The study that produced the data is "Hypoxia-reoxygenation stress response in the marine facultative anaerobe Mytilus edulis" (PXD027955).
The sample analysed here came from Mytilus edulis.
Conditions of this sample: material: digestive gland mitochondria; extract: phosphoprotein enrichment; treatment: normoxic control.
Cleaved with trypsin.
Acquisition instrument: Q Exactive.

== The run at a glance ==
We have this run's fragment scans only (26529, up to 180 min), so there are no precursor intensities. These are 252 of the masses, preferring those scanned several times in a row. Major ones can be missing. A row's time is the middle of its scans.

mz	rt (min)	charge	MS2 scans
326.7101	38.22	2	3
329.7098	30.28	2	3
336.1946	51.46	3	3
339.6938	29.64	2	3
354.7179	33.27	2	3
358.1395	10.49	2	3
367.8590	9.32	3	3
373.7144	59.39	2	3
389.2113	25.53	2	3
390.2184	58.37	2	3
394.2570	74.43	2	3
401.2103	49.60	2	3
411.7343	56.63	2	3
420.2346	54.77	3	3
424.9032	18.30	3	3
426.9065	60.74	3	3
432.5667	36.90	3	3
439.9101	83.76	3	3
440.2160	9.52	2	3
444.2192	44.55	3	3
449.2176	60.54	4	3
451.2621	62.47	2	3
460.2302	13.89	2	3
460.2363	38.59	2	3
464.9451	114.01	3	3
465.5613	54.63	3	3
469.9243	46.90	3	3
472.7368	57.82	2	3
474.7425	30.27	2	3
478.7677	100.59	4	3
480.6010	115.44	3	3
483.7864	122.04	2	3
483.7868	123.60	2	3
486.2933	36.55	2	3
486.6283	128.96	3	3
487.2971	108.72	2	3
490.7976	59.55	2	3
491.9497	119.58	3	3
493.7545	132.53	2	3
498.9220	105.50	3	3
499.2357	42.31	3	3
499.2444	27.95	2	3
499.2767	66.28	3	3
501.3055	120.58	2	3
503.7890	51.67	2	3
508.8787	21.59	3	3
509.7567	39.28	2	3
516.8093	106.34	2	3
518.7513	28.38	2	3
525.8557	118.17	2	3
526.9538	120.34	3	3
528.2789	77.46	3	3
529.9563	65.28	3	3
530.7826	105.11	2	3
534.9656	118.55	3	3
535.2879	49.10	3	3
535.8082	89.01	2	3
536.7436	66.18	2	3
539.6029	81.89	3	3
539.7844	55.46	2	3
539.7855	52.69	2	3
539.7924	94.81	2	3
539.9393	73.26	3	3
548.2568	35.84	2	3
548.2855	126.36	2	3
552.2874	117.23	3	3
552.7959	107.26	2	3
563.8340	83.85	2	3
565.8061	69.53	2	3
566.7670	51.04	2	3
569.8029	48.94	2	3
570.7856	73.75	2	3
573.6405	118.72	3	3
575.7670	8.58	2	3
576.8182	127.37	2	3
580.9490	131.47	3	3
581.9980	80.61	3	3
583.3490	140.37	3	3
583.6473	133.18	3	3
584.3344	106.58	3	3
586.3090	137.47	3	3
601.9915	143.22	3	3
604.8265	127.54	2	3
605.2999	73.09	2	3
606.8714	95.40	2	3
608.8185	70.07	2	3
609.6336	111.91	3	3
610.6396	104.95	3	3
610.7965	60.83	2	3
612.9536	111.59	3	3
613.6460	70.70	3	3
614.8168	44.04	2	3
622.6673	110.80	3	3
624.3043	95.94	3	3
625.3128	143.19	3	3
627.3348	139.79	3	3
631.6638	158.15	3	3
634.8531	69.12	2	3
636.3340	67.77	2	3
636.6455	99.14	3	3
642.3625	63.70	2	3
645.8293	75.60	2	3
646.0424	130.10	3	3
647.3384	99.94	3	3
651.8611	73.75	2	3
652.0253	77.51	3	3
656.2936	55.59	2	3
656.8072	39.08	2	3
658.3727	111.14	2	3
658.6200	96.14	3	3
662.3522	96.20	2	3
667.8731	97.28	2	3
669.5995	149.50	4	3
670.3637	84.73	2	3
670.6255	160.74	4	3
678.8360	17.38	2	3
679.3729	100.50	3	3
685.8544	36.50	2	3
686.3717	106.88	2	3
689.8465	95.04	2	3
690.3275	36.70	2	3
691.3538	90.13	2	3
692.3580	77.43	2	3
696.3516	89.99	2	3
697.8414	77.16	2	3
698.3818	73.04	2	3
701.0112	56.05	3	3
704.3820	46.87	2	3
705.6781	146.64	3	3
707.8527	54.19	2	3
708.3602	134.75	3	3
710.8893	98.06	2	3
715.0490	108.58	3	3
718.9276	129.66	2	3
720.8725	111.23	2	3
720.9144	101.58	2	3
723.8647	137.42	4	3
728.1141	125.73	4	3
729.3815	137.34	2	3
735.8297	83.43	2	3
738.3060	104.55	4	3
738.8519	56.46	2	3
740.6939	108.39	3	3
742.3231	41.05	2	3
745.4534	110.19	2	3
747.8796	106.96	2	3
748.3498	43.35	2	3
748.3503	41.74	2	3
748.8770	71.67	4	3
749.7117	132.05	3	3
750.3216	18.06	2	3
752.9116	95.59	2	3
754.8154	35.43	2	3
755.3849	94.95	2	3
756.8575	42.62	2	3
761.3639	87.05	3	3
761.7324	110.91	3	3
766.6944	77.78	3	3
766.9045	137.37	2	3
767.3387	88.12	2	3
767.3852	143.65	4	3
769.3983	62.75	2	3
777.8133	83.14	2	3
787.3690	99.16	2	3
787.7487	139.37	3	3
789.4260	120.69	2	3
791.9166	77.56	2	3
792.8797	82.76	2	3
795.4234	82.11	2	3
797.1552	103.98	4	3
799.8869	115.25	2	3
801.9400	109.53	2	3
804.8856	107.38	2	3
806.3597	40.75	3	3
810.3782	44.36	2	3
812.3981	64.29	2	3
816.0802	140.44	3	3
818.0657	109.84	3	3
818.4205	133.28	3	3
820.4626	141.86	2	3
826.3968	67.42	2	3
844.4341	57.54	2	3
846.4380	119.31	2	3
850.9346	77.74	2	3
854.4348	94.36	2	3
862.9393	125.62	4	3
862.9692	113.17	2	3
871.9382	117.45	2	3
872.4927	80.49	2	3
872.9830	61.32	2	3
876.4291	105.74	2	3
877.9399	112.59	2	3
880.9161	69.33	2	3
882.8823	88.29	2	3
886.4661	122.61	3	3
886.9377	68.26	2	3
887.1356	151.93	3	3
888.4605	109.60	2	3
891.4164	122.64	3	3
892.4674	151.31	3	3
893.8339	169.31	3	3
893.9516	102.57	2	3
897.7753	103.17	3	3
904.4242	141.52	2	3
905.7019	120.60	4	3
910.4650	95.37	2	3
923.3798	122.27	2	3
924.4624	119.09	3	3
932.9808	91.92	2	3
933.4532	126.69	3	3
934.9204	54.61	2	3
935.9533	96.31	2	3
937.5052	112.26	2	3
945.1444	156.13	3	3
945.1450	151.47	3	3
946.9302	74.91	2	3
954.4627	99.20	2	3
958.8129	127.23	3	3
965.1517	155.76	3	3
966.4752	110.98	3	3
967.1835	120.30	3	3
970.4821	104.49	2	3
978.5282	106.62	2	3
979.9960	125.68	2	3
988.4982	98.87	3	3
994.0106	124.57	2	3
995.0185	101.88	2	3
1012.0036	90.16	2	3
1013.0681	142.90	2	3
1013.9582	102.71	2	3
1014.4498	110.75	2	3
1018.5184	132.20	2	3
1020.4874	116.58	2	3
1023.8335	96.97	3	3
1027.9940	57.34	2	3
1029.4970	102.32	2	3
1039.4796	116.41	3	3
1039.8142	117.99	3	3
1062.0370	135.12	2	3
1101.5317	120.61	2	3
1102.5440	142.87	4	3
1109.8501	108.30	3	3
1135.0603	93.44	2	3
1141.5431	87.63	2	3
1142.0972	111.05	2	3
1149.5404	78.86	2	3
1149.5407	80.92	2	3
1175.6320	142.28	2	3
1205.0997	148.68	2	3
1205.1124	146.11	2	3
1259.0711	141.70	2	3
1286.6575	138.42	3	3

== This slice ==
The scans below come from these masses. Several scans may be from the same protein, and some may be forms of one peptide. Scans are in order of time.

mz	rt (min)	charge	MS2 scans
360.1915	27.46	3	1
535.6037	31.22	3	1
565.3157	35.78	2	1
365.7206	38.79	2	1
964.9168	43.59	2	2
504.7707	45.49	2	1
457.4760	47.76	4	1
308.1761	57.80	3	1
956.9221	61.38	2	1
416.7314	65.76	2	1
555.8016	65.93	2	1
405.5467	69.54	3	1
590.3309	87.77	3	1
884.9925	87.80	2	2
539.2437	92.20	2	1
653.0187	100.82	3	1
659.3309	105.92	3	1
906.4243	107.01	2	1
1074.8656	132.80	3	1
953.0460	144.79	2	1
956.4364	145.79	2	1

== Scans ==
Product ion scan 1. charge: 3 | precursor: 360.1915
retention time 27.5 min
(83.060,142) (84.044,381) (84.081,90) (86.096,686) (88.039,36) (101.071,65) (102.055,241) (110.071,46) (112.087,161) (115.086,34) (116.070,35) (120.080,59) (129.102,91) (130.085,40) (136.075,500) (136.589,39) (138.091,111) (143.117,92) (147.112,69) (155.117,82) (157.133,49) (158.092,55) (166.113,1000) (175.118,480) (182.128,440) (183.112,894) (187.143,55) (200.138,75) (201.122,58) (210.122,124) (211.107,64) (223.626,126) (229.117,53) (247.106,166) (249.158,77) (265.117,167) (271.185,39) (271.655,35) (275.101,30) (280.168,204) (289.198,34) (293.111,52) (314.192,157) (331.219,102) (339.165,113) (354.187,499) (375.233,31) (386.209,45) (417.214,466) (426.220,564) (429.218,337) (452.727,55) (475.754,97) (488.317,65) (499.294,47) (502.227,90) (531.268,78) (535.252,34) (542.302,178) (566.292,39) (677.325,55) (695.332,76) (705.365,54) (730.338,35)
Fragment assignments: 175.118 y1, 331.219 y2, 166.113 y2²⁺, 223.626 y3²⁺, 280.168 y4²⁺, 426.220 y6²⁺, 475.754 y7²⁺, 452.727 b7²⁺, 158.092 y1-NH3, 314.192 y2-NH3, 429.218 y3-NH3, 542.302 y4-NH3, 271.655 y4-NH3²⁺, 705.365 y5-NH3, 417.214 y6-H2O²⁺, 210.122 b2-H2O, 211.107 b2-NH3, 339.165 b3-H2O, 502.227 b4-H2O, 730.338 b6-H2O, 101.071 a1, 200.138 a2, 354.187 parent-H2O³⁺, 201.122 int VE-CO, 229.117 int VE, 265.117 int EY-CO, 275.101 int EY-H2O, 293.111 int EY, 84.044 imm. E-H2O, 86.096 imm. L/I, 88.039 imm. D, 102.055 imm. E, 112.087 imm. R-NH3, 136.075 imm. Y
Sequences that fit:
1. QVEYIDRR (prob. 0.99)

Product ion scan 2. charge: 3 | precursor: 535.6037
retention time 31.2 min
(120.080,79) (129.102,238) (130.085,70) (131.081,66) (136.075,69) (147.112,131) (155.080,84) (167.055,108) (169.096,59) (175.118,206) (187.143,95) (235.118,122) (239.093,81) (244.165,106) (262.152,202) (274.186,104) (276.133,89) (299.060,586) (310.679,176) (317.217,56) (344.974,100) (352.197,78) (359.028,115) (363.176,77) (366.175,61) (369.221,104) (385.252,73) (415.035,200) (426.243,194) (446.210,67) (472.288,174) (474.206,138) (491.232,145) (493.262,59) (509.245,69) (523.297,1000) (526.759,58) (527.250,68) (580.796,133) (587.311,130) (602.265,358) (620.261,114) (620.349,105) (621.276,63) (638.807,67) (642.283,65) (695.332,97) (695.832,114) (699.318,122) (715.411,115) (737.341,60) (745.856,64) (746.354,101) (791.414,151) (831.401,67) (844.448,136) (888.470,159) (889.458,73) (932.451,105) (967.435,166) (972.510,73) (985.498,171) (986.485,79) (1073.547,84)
Fragment assignments: 175.118 y1, 369.221 y3, 426.243 y4, 523.297 y5, 262.152 y5²⁺, 620.349 y6, 310.679 y6²⁺, 791.414 y9, 888.470 y10, 493.262 y11²⁺, 352.197 y3-NH3, 474.206 b5-H2O, 602.265 b6-H2O, 699.318 b7-H2O, 967.435 b11-H2O, 363.176 int PHQ, 366.175 int PPGGG
Sequences that fit:
1. EGAPHQPPGGGPPGPPR (prob. 0.99)

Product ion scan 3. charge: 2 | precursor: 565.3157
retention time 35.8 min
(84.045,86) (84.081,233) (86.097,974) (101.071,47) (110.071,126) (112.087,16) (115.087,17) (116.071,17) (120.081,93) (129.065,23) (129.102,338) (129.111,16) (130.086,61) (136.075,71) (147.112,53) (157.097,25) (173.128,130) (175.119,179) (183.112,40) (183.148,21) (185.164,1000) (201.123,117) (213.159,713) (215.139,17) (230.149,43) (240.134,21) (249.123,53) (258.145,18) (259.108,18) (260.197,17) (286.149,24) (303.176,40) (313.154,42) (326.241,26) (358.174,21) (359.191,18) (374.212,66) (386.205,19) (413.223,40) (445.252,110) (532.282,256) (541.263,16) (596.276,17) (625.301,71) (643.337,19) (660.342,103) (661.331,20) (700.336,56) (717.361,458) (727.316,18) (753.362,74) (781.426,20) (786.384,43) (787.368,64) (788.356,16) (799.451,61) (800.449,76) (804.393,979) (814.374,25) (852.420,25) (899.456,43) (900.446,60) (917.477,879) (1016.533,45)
Fragment assignments: 175.119 y1, 303.176 y2, 374.212 y3, 445.252 y4, 532.282 y5, 660.342 y6, 717.361 y7, 804.393 y8, 917.477 y9, 1016.533 y10, 213.159 b2, 326.241 b3, 286.149 y2-NH3, 700.336 y7-NH3, 786.384 y8-H2O, 787.368 y8-NH3, 899.456 y9-H2O, 900.446 y9-NH3, 185.164 a2, 173.128 int LS-CO, 183.112 int LS-H2O, 201.123 int LS, 240.134 int LSG-H2O, 258.145 int LSG, 358.174 int QSAA, 386.205 int LSGQ, 84.045 imm. Q-NH3, 86.097 imm. L/I, 101.071 imm. Q, 112.087 imm. R-NH3, 129.111 imm. R
Sequences that fit:
1. LVLSGQSAAQR (prob. 0.90)

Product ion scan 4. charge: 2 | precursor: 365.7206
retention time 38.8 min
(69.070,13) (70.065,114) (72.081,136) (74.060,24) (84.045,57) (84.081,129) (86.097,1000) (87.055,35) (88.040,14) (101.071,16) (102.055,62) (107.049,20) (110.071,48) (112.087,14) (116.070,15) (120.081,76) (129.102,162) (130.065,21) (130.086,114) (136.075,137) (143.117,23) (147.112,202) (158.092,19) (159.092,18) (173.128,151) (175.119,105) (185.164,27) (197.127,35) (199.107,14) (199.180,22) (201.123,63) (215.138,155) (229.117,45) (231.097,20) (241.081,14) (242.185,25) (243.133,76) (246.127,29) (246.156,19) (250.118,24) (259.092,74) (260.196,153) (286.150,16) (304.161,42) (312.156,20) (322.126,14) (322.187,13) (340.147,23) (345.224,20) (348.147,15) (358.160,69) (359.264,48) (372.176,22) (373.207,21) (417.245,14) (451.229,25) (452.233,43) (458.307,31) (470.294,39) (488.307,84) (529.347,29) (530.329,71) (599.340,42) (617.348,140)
Fragment assignments: none made
Sequences that fit: no confident match

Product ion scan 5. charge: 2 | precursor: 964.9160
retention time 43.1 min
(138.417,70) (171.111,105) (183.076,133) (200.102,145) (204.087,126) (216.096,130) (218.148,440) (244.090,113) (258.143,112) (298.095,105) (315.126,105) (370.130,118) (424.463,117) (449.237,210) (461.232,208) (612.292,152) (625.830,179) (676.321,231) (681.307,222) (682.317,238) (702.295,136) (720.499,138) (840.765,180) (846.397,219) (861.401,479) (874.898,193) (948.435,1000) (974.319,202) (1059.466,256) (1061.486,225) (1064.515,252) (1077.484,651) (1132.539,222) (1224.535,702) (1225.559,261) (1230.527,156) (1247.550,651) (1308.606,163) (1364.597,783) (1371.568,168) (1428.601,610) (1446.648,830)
Fragment assignments: 218.148 y2, 461.232 y4, 676.321 y6, 861.401 y8, 948.435 y9, 1077.484 y10, 1224.535 y11, 1371.568 y12, 1428.601 y13, 171.111 b2, 1059.466 y10-H2O, 1364.597 y13-CH4SO, 258.143 a3, 216.096 int SQ, 244.090 int NE, 315.126 int NEA
Sequences that fit:
1. LGDSQGM[Oxidation]FESGQNTNEAK (prob. 0.99)

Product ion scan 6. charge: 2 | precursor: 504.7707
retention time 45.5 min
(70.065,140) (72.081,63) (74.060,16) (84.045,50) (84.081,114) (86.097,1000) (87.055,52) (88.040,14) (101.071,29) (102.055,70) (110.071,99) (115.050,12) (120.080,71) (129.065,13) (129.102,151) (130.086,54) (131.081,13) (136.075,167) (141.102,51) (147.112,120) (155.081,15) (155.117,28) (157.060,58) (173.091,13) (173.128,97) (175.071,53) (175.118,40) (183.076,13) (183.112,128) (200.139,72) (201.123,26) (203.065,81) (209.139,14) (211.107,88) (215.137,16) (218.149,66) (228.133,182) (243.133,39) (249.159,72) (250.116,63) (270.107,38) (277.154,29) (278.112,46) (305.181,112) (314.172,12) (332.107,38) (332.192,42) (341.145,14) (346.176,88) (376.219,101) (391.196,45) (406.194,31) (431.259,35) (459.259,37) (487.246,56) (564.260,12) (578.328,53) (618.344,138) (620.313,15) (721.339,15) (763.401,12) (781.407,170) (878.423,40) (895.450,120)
Fragment assignments: 147.112 y1, 218.149 y2, 305.181 y3, 376.219 y4, 618.344 y6, 781.407 y7, 895.450 y8, 228.133 b2, 391.196 b3, 129.102 y1-H2O, 130.086 y1-NH3, 201.123 y2-NH3, 763.401 y7-H2O, 878.423 y8-NH3, 211.107 b2-NH3, 200.139 a2, 215.137 int IE-CO, 243.133 int IE, 249.159 int YI-CO, 250.116 int NY-CO, 277.154 int YI, 278.112 int NY, 314.172 int IEA, 406.194 int YIE, 84.045 imm. E-H2O, 84.081 imm. K-NH3, 86.097 imm. L/I, 87.055 imm. N, 102.055 imm. E, 136.075 imm. Y
Sequences that fit:
1. INYIEASAK (prob. 0.99)

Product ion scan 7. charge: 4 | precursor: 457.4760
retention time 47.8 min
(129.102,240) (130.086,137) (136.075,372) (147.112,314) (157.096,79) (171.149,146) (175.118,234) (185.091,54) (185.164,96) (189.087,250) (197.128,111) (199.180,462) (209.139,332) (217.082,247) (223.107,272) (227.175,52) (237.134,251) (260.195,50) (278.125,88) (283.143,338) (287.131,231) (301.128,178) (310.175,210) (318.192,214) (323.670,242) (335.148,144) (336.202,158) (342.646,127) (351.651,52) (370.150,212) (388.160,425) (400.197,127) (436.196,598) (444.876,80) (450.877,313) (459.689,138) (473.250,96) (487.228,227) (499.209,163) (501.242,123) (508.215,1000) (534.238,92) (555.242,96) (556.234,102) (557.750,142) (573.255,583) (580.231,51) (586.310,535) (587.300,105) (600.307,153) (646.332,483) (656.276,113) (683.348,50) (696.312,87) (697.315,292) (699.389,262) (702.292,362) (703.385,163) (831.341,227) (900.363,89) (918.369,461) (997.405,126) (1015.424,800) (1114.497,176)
Fragment assignments: 175.118 y1, 335.148 y2, 436.196 y3, 573.255 y4, 287.131 y4²⁺, 702.292 y5, 351.651 y5²⁺, 831.341 y6, 918.369 y7, 459.689 y7²⁺, 1015.424 y8, 508.215 y8²⁺, 1114.497 y9, 557.750 y9²⁺, 450.877 y11³⁺, 534.238 y13³⁺, 227.175 b2, 555.242 y4-H2O, 278.125 y4-H2O²⁺, 342.646 y5-H2O²⁺, 900.363 y7-H2O, 997.405 y8-H2O, 499.209 y8-H2O²⁺, 199.180 a2, 157.096 int PS-CO, 185.091 int PS, 189.087 int SE-CO, 197.128 int VP, 209.139 int HV-CO, 217.082 int SE, 237.134 int HV, 301.128 int YH, 336.202 int HVV, 370.150 int SYH-H2O, 388.160 int SYH, 400.197 int YHV, 487.228 int SYHV, 501.242 int LSYH, 580.231 int PSEEH, 136.075 imm. Y
Sequences that fit:
1. LLSYHVVPSEEHTC[Carbamidomethyl]R (prob. 0.99)

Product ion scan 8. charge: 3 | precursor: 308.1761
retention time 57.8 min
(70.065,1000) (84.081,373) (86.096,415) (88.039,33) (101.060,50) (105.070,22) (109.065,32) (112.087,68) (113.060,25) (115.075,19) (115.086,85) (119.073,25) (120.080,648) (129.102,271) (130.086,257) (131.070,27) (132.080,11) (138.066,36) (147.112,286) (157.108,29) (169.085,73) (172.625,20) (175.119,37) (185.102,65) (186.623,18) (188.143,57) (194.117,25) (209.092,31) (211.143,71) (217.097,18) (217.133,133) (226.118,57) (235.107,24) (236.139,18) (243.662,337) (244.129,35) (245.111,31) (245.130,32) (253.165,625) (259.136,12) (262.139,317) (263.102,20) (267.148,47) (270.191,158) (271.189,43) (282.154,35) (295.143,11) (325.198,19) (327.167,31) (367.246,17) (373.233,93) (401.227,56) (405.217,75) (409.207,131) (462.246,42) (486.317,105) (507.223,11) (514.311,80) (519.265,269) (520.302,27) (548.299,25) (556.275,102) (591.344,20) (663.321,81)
Fragment assignments: 147.112 y1, 262.139 y2, 409.207 y3, 556.275 y4, 327.167 y5²⁺, 405.217 y6²⁺, 270.191 b2, 367.246 b3, 514.311 b4, 129.102 y1-H2O, 130.086 y1-NH3, 244.129 y2-H2O, 245.111 y2-NH3, 253.165 b2-NH3, 175.119 b3-H2O²⁺, 486.317 a4, 217.133 int PF-CO, 235.107 int FD-CO, 245.130 int PF, 263.102 int FD, 267.148 int FF-CO, 295.143 int FF, 401.227 int RPF, 507.223 int PFFD, 548.299 int RPFF, 70.065 imm. P, 84.081 imm. K-NH3, 86.096 imm. L/I, 88.039 imm. D, 112.087 imm. R-NH3, 120.080 imm. F
Sequences that fit:
1. LRPFFDK (prob. 0.99)

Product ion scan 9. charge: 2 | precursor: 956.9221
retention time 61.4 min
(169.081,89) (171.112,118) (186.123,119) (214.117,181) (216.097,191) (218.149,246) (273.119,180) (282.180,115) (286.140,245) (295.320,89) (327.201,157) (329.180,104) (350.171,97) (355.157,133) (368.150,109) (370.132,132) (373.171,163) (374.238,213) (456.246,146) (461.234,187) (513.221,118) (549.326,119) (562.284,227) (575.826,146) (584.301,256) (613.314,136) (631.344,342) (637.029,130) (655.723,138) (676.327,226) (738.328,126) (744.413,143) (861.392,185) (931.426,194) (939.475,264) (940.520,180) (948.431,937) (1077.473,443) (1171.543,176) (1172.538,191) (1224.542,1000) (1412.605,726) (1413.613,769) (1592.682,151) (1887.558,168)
Compared with scan 5, the neutral mass is about 15.99 Da lighter. The peaks in common include that scan's b2, y2, y4, y6, y8, y9, y10 and y11. Shifted by that mass: scan 5's y13 to 1412.605.
Fragment assignments: 218.149 y2, 461.234 y4, 562.284 y5, 676.327 y6, 861.392 y8, 948.431 y9, 1077.473 y10, 1224.542 y11, 1412.605 y13, 171.112 b2, 286.140 b3, 373.171 b4, 329.180 y3-H2O, 355.157 b4-H2O, 216.097 int SQ, 273.119 int SQG, 1413.613 y13 isotope
Sequences that fit:
1. LGDSQGMFESGQNTNEAK (prob. 0.99)

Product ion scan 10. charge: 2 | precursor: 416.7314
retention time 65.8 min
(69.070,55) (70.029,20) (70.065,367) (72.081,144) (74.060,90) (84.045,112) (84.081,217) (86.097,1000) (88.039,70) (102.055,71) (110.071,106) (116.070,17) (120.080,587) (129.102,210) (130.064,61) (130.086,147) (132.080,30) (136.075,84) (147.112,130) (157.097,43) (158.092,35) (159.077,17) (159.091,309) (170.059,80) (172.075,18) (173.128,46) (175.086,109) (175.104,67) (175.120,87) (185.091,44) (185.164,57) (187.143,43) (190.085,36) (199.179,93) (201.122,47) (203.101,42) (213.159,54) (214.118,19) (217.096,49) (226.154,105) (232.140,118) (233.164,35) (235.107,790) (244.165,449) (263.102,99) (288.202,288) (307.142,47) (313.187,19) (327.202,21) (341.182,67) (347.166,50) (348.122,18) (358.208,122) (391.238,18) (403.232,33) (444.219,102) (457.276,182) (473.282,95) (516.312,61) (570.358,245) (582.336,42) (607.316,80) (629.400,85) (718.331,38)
Fragment assignments: 147.112 y1, 244.165 y2, 358.208 y3, 457.276 y4, 570.358 y5, 263.102 b2, 129.102 y1-H2O, 130.086 y1-NH3, 226.154 y2-H2O, 341.182 y3-NH3, 88.039 a1, 235.107 a2, 185.164 int LV-CO, 213.159 int LV, 214.118 int VN, 327.202 int LVN, 70.065 imm. P, 72.081 imm. V, 84.081 imm. K-NH3, 86.097 imm. L/I, 120.080 imm. F
Sequences that fit:
1. DFLVNPK (prob. 0.99)

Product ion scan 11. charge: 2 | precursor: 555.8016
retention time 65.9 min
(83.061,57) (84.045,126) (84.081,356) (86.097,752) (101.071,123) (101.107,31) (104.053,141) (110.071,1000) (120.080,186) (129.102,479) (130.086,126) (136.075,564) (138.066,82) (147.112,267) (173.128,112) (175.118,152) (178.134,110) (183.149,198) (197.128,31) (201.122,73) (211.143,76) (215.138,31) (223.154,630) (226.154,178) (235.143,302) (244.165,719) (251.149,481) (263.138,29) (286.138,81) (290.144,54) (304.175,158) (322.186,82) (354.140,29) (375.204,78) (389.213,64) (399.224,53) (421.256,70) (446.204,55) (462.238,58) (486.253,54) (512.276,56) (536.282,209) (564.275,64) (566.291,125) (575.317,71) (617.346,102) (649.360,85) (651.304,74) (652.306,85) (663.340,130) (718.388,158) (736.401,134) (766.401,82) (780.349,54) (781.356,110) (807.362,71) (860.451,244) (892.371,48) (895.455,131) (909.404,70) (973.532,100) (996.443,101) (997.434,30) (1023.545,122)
Fragment assignments: 147.112 y1, 244.165 y2, 375.204 y3, 462.238 y4, 575.317 y5, 860.451 y8, 973.532 y9, 251.149 b2, 322.186 b3, 421.256 b4, 536.282 b5, 649.360 b6, 736.401 b7, 129.102 y1-H2O, 130.086 y1-NH3, 226.154 y2-H2O, 304.175 b3-H2O, 718.388 b7-H2O, 223.154 a2, 173.128 int IS-CO, 201.122 int IS, 286.138 int AVD, 399.224 int LAVD, 84.081 imm. K-NH3, 86.097 imm. L/I, 101.107 imm. K, 104.053 imm. M, 110.071 imm. H
Sequences that fit:
1. HLAVDISMPK (prob. 0.99)

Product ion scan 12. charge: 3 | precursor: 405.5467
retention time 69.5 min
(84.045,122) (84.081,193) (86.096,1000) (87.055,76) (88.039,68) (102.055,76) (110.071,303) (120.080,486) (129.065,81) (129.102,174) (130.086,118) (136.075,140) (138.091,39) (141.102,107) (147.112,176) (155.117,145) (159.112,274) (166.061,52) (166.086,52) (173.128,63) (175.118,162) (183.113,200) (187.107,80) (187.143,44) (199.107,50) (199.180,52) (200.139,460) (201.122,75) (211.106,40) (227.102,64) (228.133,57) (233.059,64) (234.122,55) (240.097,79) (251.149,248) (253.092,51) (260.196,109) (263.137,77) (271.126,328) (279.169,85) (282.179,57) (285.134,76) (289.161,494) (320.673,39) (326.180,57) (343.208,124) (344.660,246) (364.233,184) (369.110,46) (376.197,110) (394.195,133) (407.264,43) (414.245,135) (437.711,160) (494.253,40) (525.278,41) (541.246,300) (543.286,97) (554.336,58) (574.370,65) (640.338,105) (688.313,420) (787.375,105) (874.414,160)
Fragment assignments: 175.118 y1, 289.161 y2, 541.246 y4, 271.126 y4²⁺, 688.313 y5, 344.660 y5²⁺, 787.375 y6, 394.195 y6²⁺, 874.414 y7, 437.711 y7²⁺, 494.253 y8²⁺, 228.133 b2, 211.106 b2-NH3, 87.055 a1, 200.139 a2, 159.112 int SV-CO, 173.128 int IS-CO, 183.113 int IS-H2O, 187.107 int SV, 201.122 int IS, 253.092 int HD, 285.134 int FH, 86.096 imm. L/I, 88.039 imm. D, 110.071 imm. H, 120.080 imm. F
Sequences that fit:
1. NLISVFHDNR (prob. 0.99)

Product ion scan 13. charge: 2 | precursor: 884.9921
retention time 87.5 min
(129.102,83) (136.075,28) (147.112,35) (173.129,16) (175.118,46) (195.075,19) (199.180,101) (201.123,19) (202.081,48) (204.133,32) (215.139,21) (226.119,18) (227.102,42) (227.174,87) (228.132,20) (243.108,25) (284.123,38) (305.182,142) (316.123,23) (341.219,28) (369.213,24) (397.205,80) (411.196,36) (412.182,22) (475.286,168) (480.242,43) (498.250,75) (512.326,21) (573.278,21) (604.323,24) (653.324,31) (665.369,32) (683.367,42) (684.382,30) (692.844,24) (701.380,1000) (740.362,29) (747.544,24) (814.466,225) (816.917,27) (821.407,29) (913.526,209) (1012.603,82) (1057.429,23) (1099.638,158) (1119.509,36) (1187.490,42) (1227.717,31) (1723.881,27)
Fragment assignments: 147.112 y1, 204.133 y2, 305.182 y3, 475.286 y5, 604.323 y6, 701.380 y7, 814.466 y8, 913.526 y9, 1012.603 y10, 1099.638 y11, 227.174 b2, 341.219 b3, 129.102 y1-H2O, 683.367 y7-H2O, 653.324 b6-NH3, 740.362 b7-NH3, 199.180 a2, 202.081 int NS, 215.139 int LT, 227.102 int PE, 228.132 int LN, 243.108 int NQ, 284.123 int PEG, 316.123 int NSN, 397.205 int IPEG
Sequences that fit:
1. ILNSNQSVVIPEGLTGK (prob. 0.99)

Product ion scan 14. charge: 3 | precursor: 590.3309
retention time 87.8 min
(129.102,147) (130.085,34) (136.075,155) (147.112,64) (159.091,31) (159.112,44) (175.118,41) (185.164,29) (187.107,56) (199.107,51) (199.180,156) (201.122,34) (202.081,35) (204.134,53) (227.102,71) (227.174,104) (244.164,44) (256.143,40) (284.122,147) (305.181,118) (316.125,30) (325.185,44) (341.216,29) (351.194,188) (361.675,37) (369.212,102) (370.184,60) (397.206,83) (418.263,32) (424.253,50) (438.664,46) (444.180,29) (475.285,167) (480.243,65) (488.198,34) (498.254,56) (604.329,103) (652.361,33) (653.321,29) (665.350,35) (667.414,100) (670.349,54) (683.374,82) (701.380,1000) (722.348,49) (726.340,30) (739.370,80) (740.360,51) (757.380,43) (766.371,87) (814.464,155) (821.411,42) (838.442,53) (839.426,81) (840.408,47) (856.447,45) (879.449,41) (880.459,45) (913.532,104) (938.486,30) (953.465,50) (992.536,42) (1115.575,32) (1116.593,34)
The same neutral mass as scan 13, at another charge and at about the same time. Shared peaks include scan 13's y1, y2, y3, y5, y6, y7, y8 and y9.
Fragment assignments: 147.112 y1, 204.134 y2, 305.181 y3, 418.263 y4, 475.285 y5, 604.329 y6, 701.380 y7, 351.194 y7²⁺, 814.464 y8, 913.532 y9, 227.174 b2, 341.216 b3, 670.349 b6, 757.380 b7, 856.447 b8, 129.102 y1-H2O, 130.085 y1-NH3, 187.107 y2-NH3, 201.122 y4-NH3²⁺, 683.374 y7-H2O, 653.321 b6-NH3, 739.370 b7-H2O, 740.360 b7-NH3, 838.442 b8-H2O, 839.426 b8-NH3, 938.486 b9-NH3, 199.180 a2, 199.107 int PE-CO, 202.081 int NS, 227.102 int PE, 284.122 int PEG, 316.125 int NSN, 397.206 int IPEG, 444.180 int NSNQ, 498.254 int PEGLT
Sequences that fit:
1. ILNSNQSVVIPEGLTGK (prob. 0.99)

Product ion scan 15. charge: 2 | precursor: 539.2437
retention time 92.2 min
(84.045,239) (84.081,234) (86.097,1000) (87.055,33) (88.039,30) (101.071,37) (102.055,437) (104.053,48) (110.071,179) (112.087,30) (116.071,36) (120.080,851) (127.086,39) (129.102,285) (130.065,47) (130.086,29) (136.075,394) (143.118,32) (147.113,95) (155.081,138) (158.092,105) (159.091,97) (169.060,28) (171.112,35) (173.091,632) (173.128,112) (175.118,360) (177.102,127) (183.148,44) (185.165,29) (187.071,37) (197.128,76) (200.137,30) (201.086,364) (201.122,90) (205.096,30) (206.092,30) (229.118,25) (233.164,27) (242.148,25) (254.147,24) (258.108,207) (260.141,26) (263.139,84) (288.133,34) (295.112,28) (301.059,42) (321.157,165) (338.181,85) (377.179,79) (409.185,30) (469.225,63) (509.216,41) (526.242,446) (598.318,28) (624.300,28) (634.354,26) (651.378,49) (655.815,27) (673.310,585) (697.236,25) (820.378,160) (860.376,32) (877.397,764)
Fragment assignments: none made
Sequences that fit: unidentified

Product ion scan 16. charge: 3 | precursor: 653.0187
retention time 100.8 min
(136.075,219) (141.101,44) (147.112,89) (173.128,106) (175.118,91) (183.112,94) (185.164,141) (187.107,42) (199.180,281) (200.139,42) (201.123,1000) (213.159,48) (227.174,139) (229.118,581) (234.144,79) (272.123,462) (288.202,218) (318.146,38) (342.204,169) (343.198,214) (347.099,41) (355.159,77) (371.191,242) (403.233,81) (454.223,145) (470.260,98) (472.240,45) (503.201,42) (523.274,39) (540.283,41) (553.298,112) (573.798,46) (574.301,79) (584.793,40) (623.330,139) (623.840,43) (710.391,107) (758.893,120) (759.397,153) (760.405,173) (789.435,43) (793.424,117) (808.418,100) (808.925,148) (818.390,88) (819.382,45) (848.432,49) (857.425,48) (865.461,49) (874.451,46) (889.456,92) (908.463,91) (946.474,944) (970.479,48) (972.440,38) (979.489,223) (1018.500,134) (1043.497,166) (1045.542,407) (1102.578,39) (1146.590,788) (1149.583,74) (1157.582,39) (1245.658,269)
Fragment assignments: 147.112 y1, 234.144 y2, 760.405 y6, 889.456 y7, 946.474 y8, 1045.542 y9, 523.274 y9²⁺, 1146.590 y10, 573.798 y10²⁺, 1245.658 y11, 623.330 y11²⁺, 758.893 y14²⁺, 808.418 y15²⁺, 229.118 b2, 342.204 b3, 201.123 a2, 185.164 int IV-CO, 199.180 int LI-CO, 213.159 int IV, 227.174 int LI, 272.123 int VGD, 347.099 int GEC[Carbamidomethyl], 371.191 int VGDV, 503.201 int GEC[Carbamidomethyl]R, 759.397 y14²⁺ isotope, 808.925 y15²⁺ isotope
Sequences that fit:
1. DLIVGDVVTVGEC[Carbamidomethyl]RPLSK (prob. 0.99)

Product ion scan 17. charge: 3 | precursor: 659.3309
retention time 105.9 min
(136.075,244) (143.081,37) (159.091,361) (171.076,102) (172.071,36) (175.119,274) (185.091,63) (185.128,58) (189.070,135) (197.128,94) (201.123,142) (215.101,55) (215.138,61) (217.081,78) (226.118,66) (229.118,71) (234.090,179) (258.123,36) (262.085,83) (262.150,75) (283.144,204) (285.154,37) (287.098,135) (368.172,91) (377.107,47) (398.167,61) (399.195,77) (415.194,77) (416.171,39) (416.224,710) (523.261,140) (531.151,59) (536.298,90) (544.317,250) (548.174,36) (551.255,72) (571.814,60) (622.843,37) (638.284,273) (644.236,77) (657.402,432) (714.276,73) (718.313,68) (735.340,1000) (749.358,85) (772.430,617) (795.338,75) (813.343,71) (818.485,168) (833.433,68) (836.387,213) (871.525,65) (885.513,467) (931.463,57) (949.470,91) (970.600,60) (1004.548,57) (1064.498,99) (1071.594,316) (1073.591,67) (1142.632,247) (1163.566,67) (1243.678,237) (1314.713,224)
Fragment assignments: 175.119 y1, 416.224 y4, 544.317 y5, 657.402 y6, 772.430 y7, 885.513 y8, 1071.594 y9, 536.298 y9²⁺, 1142.632 y10, 571.814 y10²⁺, 1243.678 y11, 1314.713 y12, 262.085 b2, 377.107 b3, 548.174 b5, 399.195 y4-NH3, 531.151 b5-NH3, 644.236 b6-NH3, 234.090 a2, 172.071 int GN, 185.091 int PS, 185.128 int IA, 201.123 int LD-CO, 217.081 int TD, 229.118 int LD, 258.123 int AW, 285.154 int GNI, 287.098 int DGN, 415.194 int WLD, 159.091 imm. W
Sequences that fit:
1. C[Carbamidomethyl]TDGNIATAWLDLKPSGR with an M+1 precursor (prob. 0.99)

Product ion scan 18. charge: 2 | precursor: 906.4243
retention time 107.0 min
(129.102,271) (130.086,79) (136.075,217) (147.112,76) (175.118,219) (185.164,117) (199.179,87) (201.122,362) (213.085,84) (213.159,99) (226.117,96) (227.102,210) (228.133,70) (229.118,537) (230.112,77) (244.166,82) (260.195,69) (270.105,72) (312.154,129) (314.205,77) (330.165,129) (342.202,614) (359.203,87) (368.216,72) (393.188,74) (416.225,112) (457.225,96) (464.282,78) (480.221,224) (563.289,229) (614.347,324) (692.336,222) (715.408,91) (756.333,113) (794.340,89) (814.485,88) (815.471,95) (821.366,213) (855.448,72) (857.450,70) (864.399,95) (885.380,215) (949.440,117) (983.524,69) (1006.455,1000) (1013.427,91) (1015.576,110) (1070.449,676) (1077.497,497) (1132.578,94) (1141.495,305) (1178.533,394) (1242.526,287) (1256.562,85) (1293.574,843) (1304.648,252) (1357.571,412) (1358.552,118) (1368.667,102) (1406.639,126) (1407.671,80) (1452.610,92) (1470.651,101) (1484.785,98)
Fragment assignments: 175.118 y1, 393.188 y3, 480.221 y4, 756.333 y6, 885.380 y7, 1013.427 y8, 1070.449 y9, 1141.495 y10, 1242.526 y11, 1357.571 y12, 1470.651 y13, 229.118 b2, 342.202 b3, 416.225 y4-CH4SO, 563.289 y5-CH4SO, 692.336 y6-CH4SO, 949.440 y8-CH4SO, 1006.455 y9-CH4SO, 1077.497 y10-CH4SO, 1178.533 y11-CH4SO, 1293.574 y12-CH4SO, 201.122 a2, 314.205 a3, 230.112 int TAG, 312.154 int LDT-H2O, 330.165 int LDT, 457.225 int DILD
Sequences that fit:
1. LDILDTAGQEEFSAM[Oxidation]R (prob. 0.99)

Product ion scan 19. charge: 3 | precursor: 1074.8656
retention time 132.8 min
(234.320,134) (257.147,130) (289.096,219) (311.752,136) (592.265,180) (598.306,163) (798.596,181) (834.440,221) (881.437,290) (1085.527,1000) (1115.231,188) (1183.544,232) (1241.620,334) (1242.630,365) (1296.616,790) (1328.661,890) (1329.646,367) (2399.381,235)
Fragment assignments: 881.437 y7, 1085.527 y9, 1241.620 y11, 1328.661 y12, 1183.544 b11, 592.265 b11²⁺, 1296.616 b12, 834.440 b8-H2O, 289.096 int C[Carbamidomethyl]Q, 1242.630 y11 isotope
Sequences that fit:
1. LGSHALSWTDDLPVC[Carbamidomethyl]QLSGVGFSTNQLYR with an M+1 precursor (prob. 0.60)

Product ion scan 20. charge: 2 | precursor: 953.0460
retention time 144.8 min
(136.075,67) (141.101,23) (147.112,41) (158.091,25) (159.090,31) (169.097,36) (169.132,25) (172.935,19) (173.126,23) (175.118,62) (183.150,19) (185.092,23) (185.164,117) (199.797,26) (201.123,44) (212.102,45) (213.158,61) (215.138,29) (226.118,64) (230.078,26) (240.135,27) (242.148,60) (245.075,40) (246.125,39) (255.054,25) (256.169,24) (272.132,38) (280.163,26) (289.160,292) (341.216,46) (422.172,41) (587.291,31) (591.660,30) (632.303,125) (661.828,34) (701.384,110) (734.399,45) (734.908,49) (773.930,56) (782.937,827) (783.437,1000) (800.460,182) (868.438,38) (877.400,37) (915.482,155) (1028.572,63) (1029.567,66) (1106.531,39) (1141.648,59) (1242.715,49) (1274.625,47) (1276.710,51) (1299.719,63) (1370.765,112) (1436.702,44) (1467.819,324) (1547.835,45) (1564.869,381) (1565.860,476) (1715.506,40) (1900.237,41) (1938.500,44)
Fragment assignments: 175.118 y1, 289.160 y2, 701.384 y6, 800.460 y7, 915.482 y8, 1028.572 y9, 1141.648 y10, 1242.715 y11, 1299.719 y12, 1370.765 y13, 1467.819 y14, 734.399 y14²⁺, 1564.869 y15, 782.937 y15²⁺, 213.158 b2, 341.216 b3, 158.091 y1-NH3, 272.132 y2-NH3, 783.437 y7-NH3, 1547.835 y15-NH3, 773.930 y15-H2O²⁺, 185.164 a2, 141.101 int PA-CO, 169.097 int PA, 215.138 int TL, 226.118 int QP, 230.078 int DN, 242.148 int LQ, 1029.567 y9 isotope, 1565.860 y15 isotope
Sequences that fit:
1. VLQPPAGTLLDVLALDNR (prob. 0.99)

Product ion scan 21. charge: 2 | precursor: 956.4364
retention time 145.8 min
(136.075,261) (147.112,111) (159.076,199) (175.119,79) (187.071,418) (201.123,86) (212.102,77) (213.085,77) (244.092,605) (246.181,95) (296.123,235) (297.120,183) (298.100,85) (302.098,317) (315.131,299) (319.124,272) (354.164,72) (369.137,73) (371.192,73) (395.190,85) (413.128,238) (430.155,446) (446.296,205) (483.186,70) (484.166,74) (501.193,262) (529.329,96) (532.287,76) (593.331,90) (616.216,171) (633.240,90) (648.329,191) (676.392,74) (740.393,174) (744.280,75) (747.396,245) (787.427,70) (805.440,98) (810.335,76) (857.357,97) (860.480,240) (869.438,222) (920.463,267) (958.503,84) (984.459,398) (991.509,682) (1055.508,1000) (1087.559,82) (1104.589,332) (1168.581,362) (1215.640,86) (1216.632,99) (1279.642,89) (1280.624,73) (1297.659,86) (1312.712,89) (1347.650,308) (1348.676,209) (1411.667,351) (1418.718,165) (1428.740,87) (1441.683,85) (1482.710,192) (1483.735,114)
Fragment assignments: 147.112 y1, 246.181 y2, 446.296 y4, 593.331 y5, 740.393 y6, 869.438 y7, 984.459 y8, 1055.508 y9, 1168.581 y10, 1411.667 y12, 1482.710 y13, 187.071 b2, 302.098 b3, 430.155 b4, 501.193 b5, 616.216 b6, 744.280 b7, 857.357 b8, 529.329 y5-CH4SO, 805.440 y7-CH4SO, 920.463 y8-CH4SO, 991.509 y9-CH4SO, 1104.589 y10-CH4SO, 1418.718 y13-CH4SO, 413.128 b4-NH3, 483.186 b5-H2O, 484.166 b5-NH3, 159.076 a2, 201.123 int SL, 244.092 int DQ, 315.131 int ADQ
Sequences that fit:
1. DADQADQIADEFM[Oxidation]SLVK (prob. 0.99)

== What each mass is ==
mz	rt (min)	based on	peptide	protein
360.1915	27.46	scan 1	QVEYIDRR	SCRIB (A0A8S3QBG6)
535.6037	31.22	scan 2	EGAPHQPPGGGPPGPPR	Protein kinase C (A0A8S3SD67)
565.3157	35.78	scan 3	LVLSGQSAAQR	Peroxisomal bifunctional enzyme (A0A8S3QAR5)
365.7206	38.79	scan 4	no label	-
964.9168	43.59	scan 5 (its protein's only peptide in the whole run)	LGDSQGM[Oxidation]FESGQNTNEAK	SLC8A (A0A8S3QRW6) (rests on one peptide)
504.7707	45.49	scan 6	INYIEASAK	RRAS2 (A0A8S3QG56)
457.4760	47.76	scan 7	LLSYHVVPSEEHTC[Carbamidomethyl]R	TGFBI (A0A8S3VGV7)
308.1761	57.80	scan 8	LRPFFDK	40S ribosomal protein S6 (A0A8S3QFE6)
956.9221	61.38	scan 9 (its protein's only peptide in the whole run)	LGDSQGMFESGQNTNEAK	SLC8A (A0A8S3QRW6) (rests on one peptide)
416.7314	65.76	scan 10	DFLVNPK	prostaglandin-endoperoxide synthase (A0A8S3Q8R8)
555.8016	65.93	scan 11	HLAVDISMPK	Large ribosomal subunit protein uL6 (A0A8S3T6V3)
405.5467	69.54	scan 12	NLISVFHDNR	Sorting nexin (A0A8S3UJS3)
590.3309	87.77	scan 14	ILNSNQSVVIPEGLTGK	Large ribosomal subunit protein uL6 (A0A8S3T6V3)
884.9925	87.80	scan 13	ILNSNQSVVIPEGLTGK	Large ribosomal subunit protein uL6 (A0A8S3T6V3)
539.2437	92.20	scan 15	no label	-
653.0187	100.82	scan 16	DLIVGDVVTVGEC[Carbamidomethyl]RPLSK	Small ribosomal subunit protein uS17 (A0A8S3QVD1)
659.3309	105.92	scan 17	C[Carbamidomethyl]TDGNIATAWLDLKPSGR with an M+1 precursor	Protein kinase C (A0A8S3SD67)
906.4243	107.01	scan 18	LDILDTAGQEEFSAM[Oxidation]R	RRAS2 (A0A8S3QG56)
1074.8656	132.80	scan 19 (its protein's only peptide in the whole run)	LGSHALSWTDDLPVC[Carbamidomethyl]QLSGVGFSTNQLYR with an M+1 precursor (uncertain)	MAP3K7IP1 (A0A8S3TMV6), if the peptide is right (rests on one peptide)
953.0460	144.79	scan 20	VLQPPAGTLLDVLALDNR	TGFBI (A0A8S3VGV7)
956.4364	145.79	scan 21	DADQADQIADEFM[Oxidation]SLVK	Peroxisomal bifunctional enzyme (A0A8S3QAR5)

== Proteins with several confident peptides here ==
- Scans 2 and 17: 2 peptides of Protein kinase C (MEDL_32027, A0A8S3SD67). These scans cover residues 100-117 and 362-378 of its 713 residues.
- Scans 3 and 21: 2 peptides of Peroxisomal bifunctional enzyme (MEDL_8554, A0A8S3QAR5). These scans cover residues 203-219 and 257-267 of its 717 residues.
- Scans 6 and 18: 2 peptides of RRAS2 (MEDL_10240, A0A8S3QG56). These scans cover residues 63-78 and 150-158 of its 202 residues.
- Scans 7 and 20: 2 peptides of TGFBI (MEDL_67312, A0A8S3VGV7). These scans cover residues 535-549 and 619-636 of its 781 residues.
- Scans 11, 13 and 14: 2 peptides of Large ribosomal subunit protein uL6 (MEDL_39267, A0A8S3T6V3). These scans cover residues 43-59 and 80-89 of its 230 residues.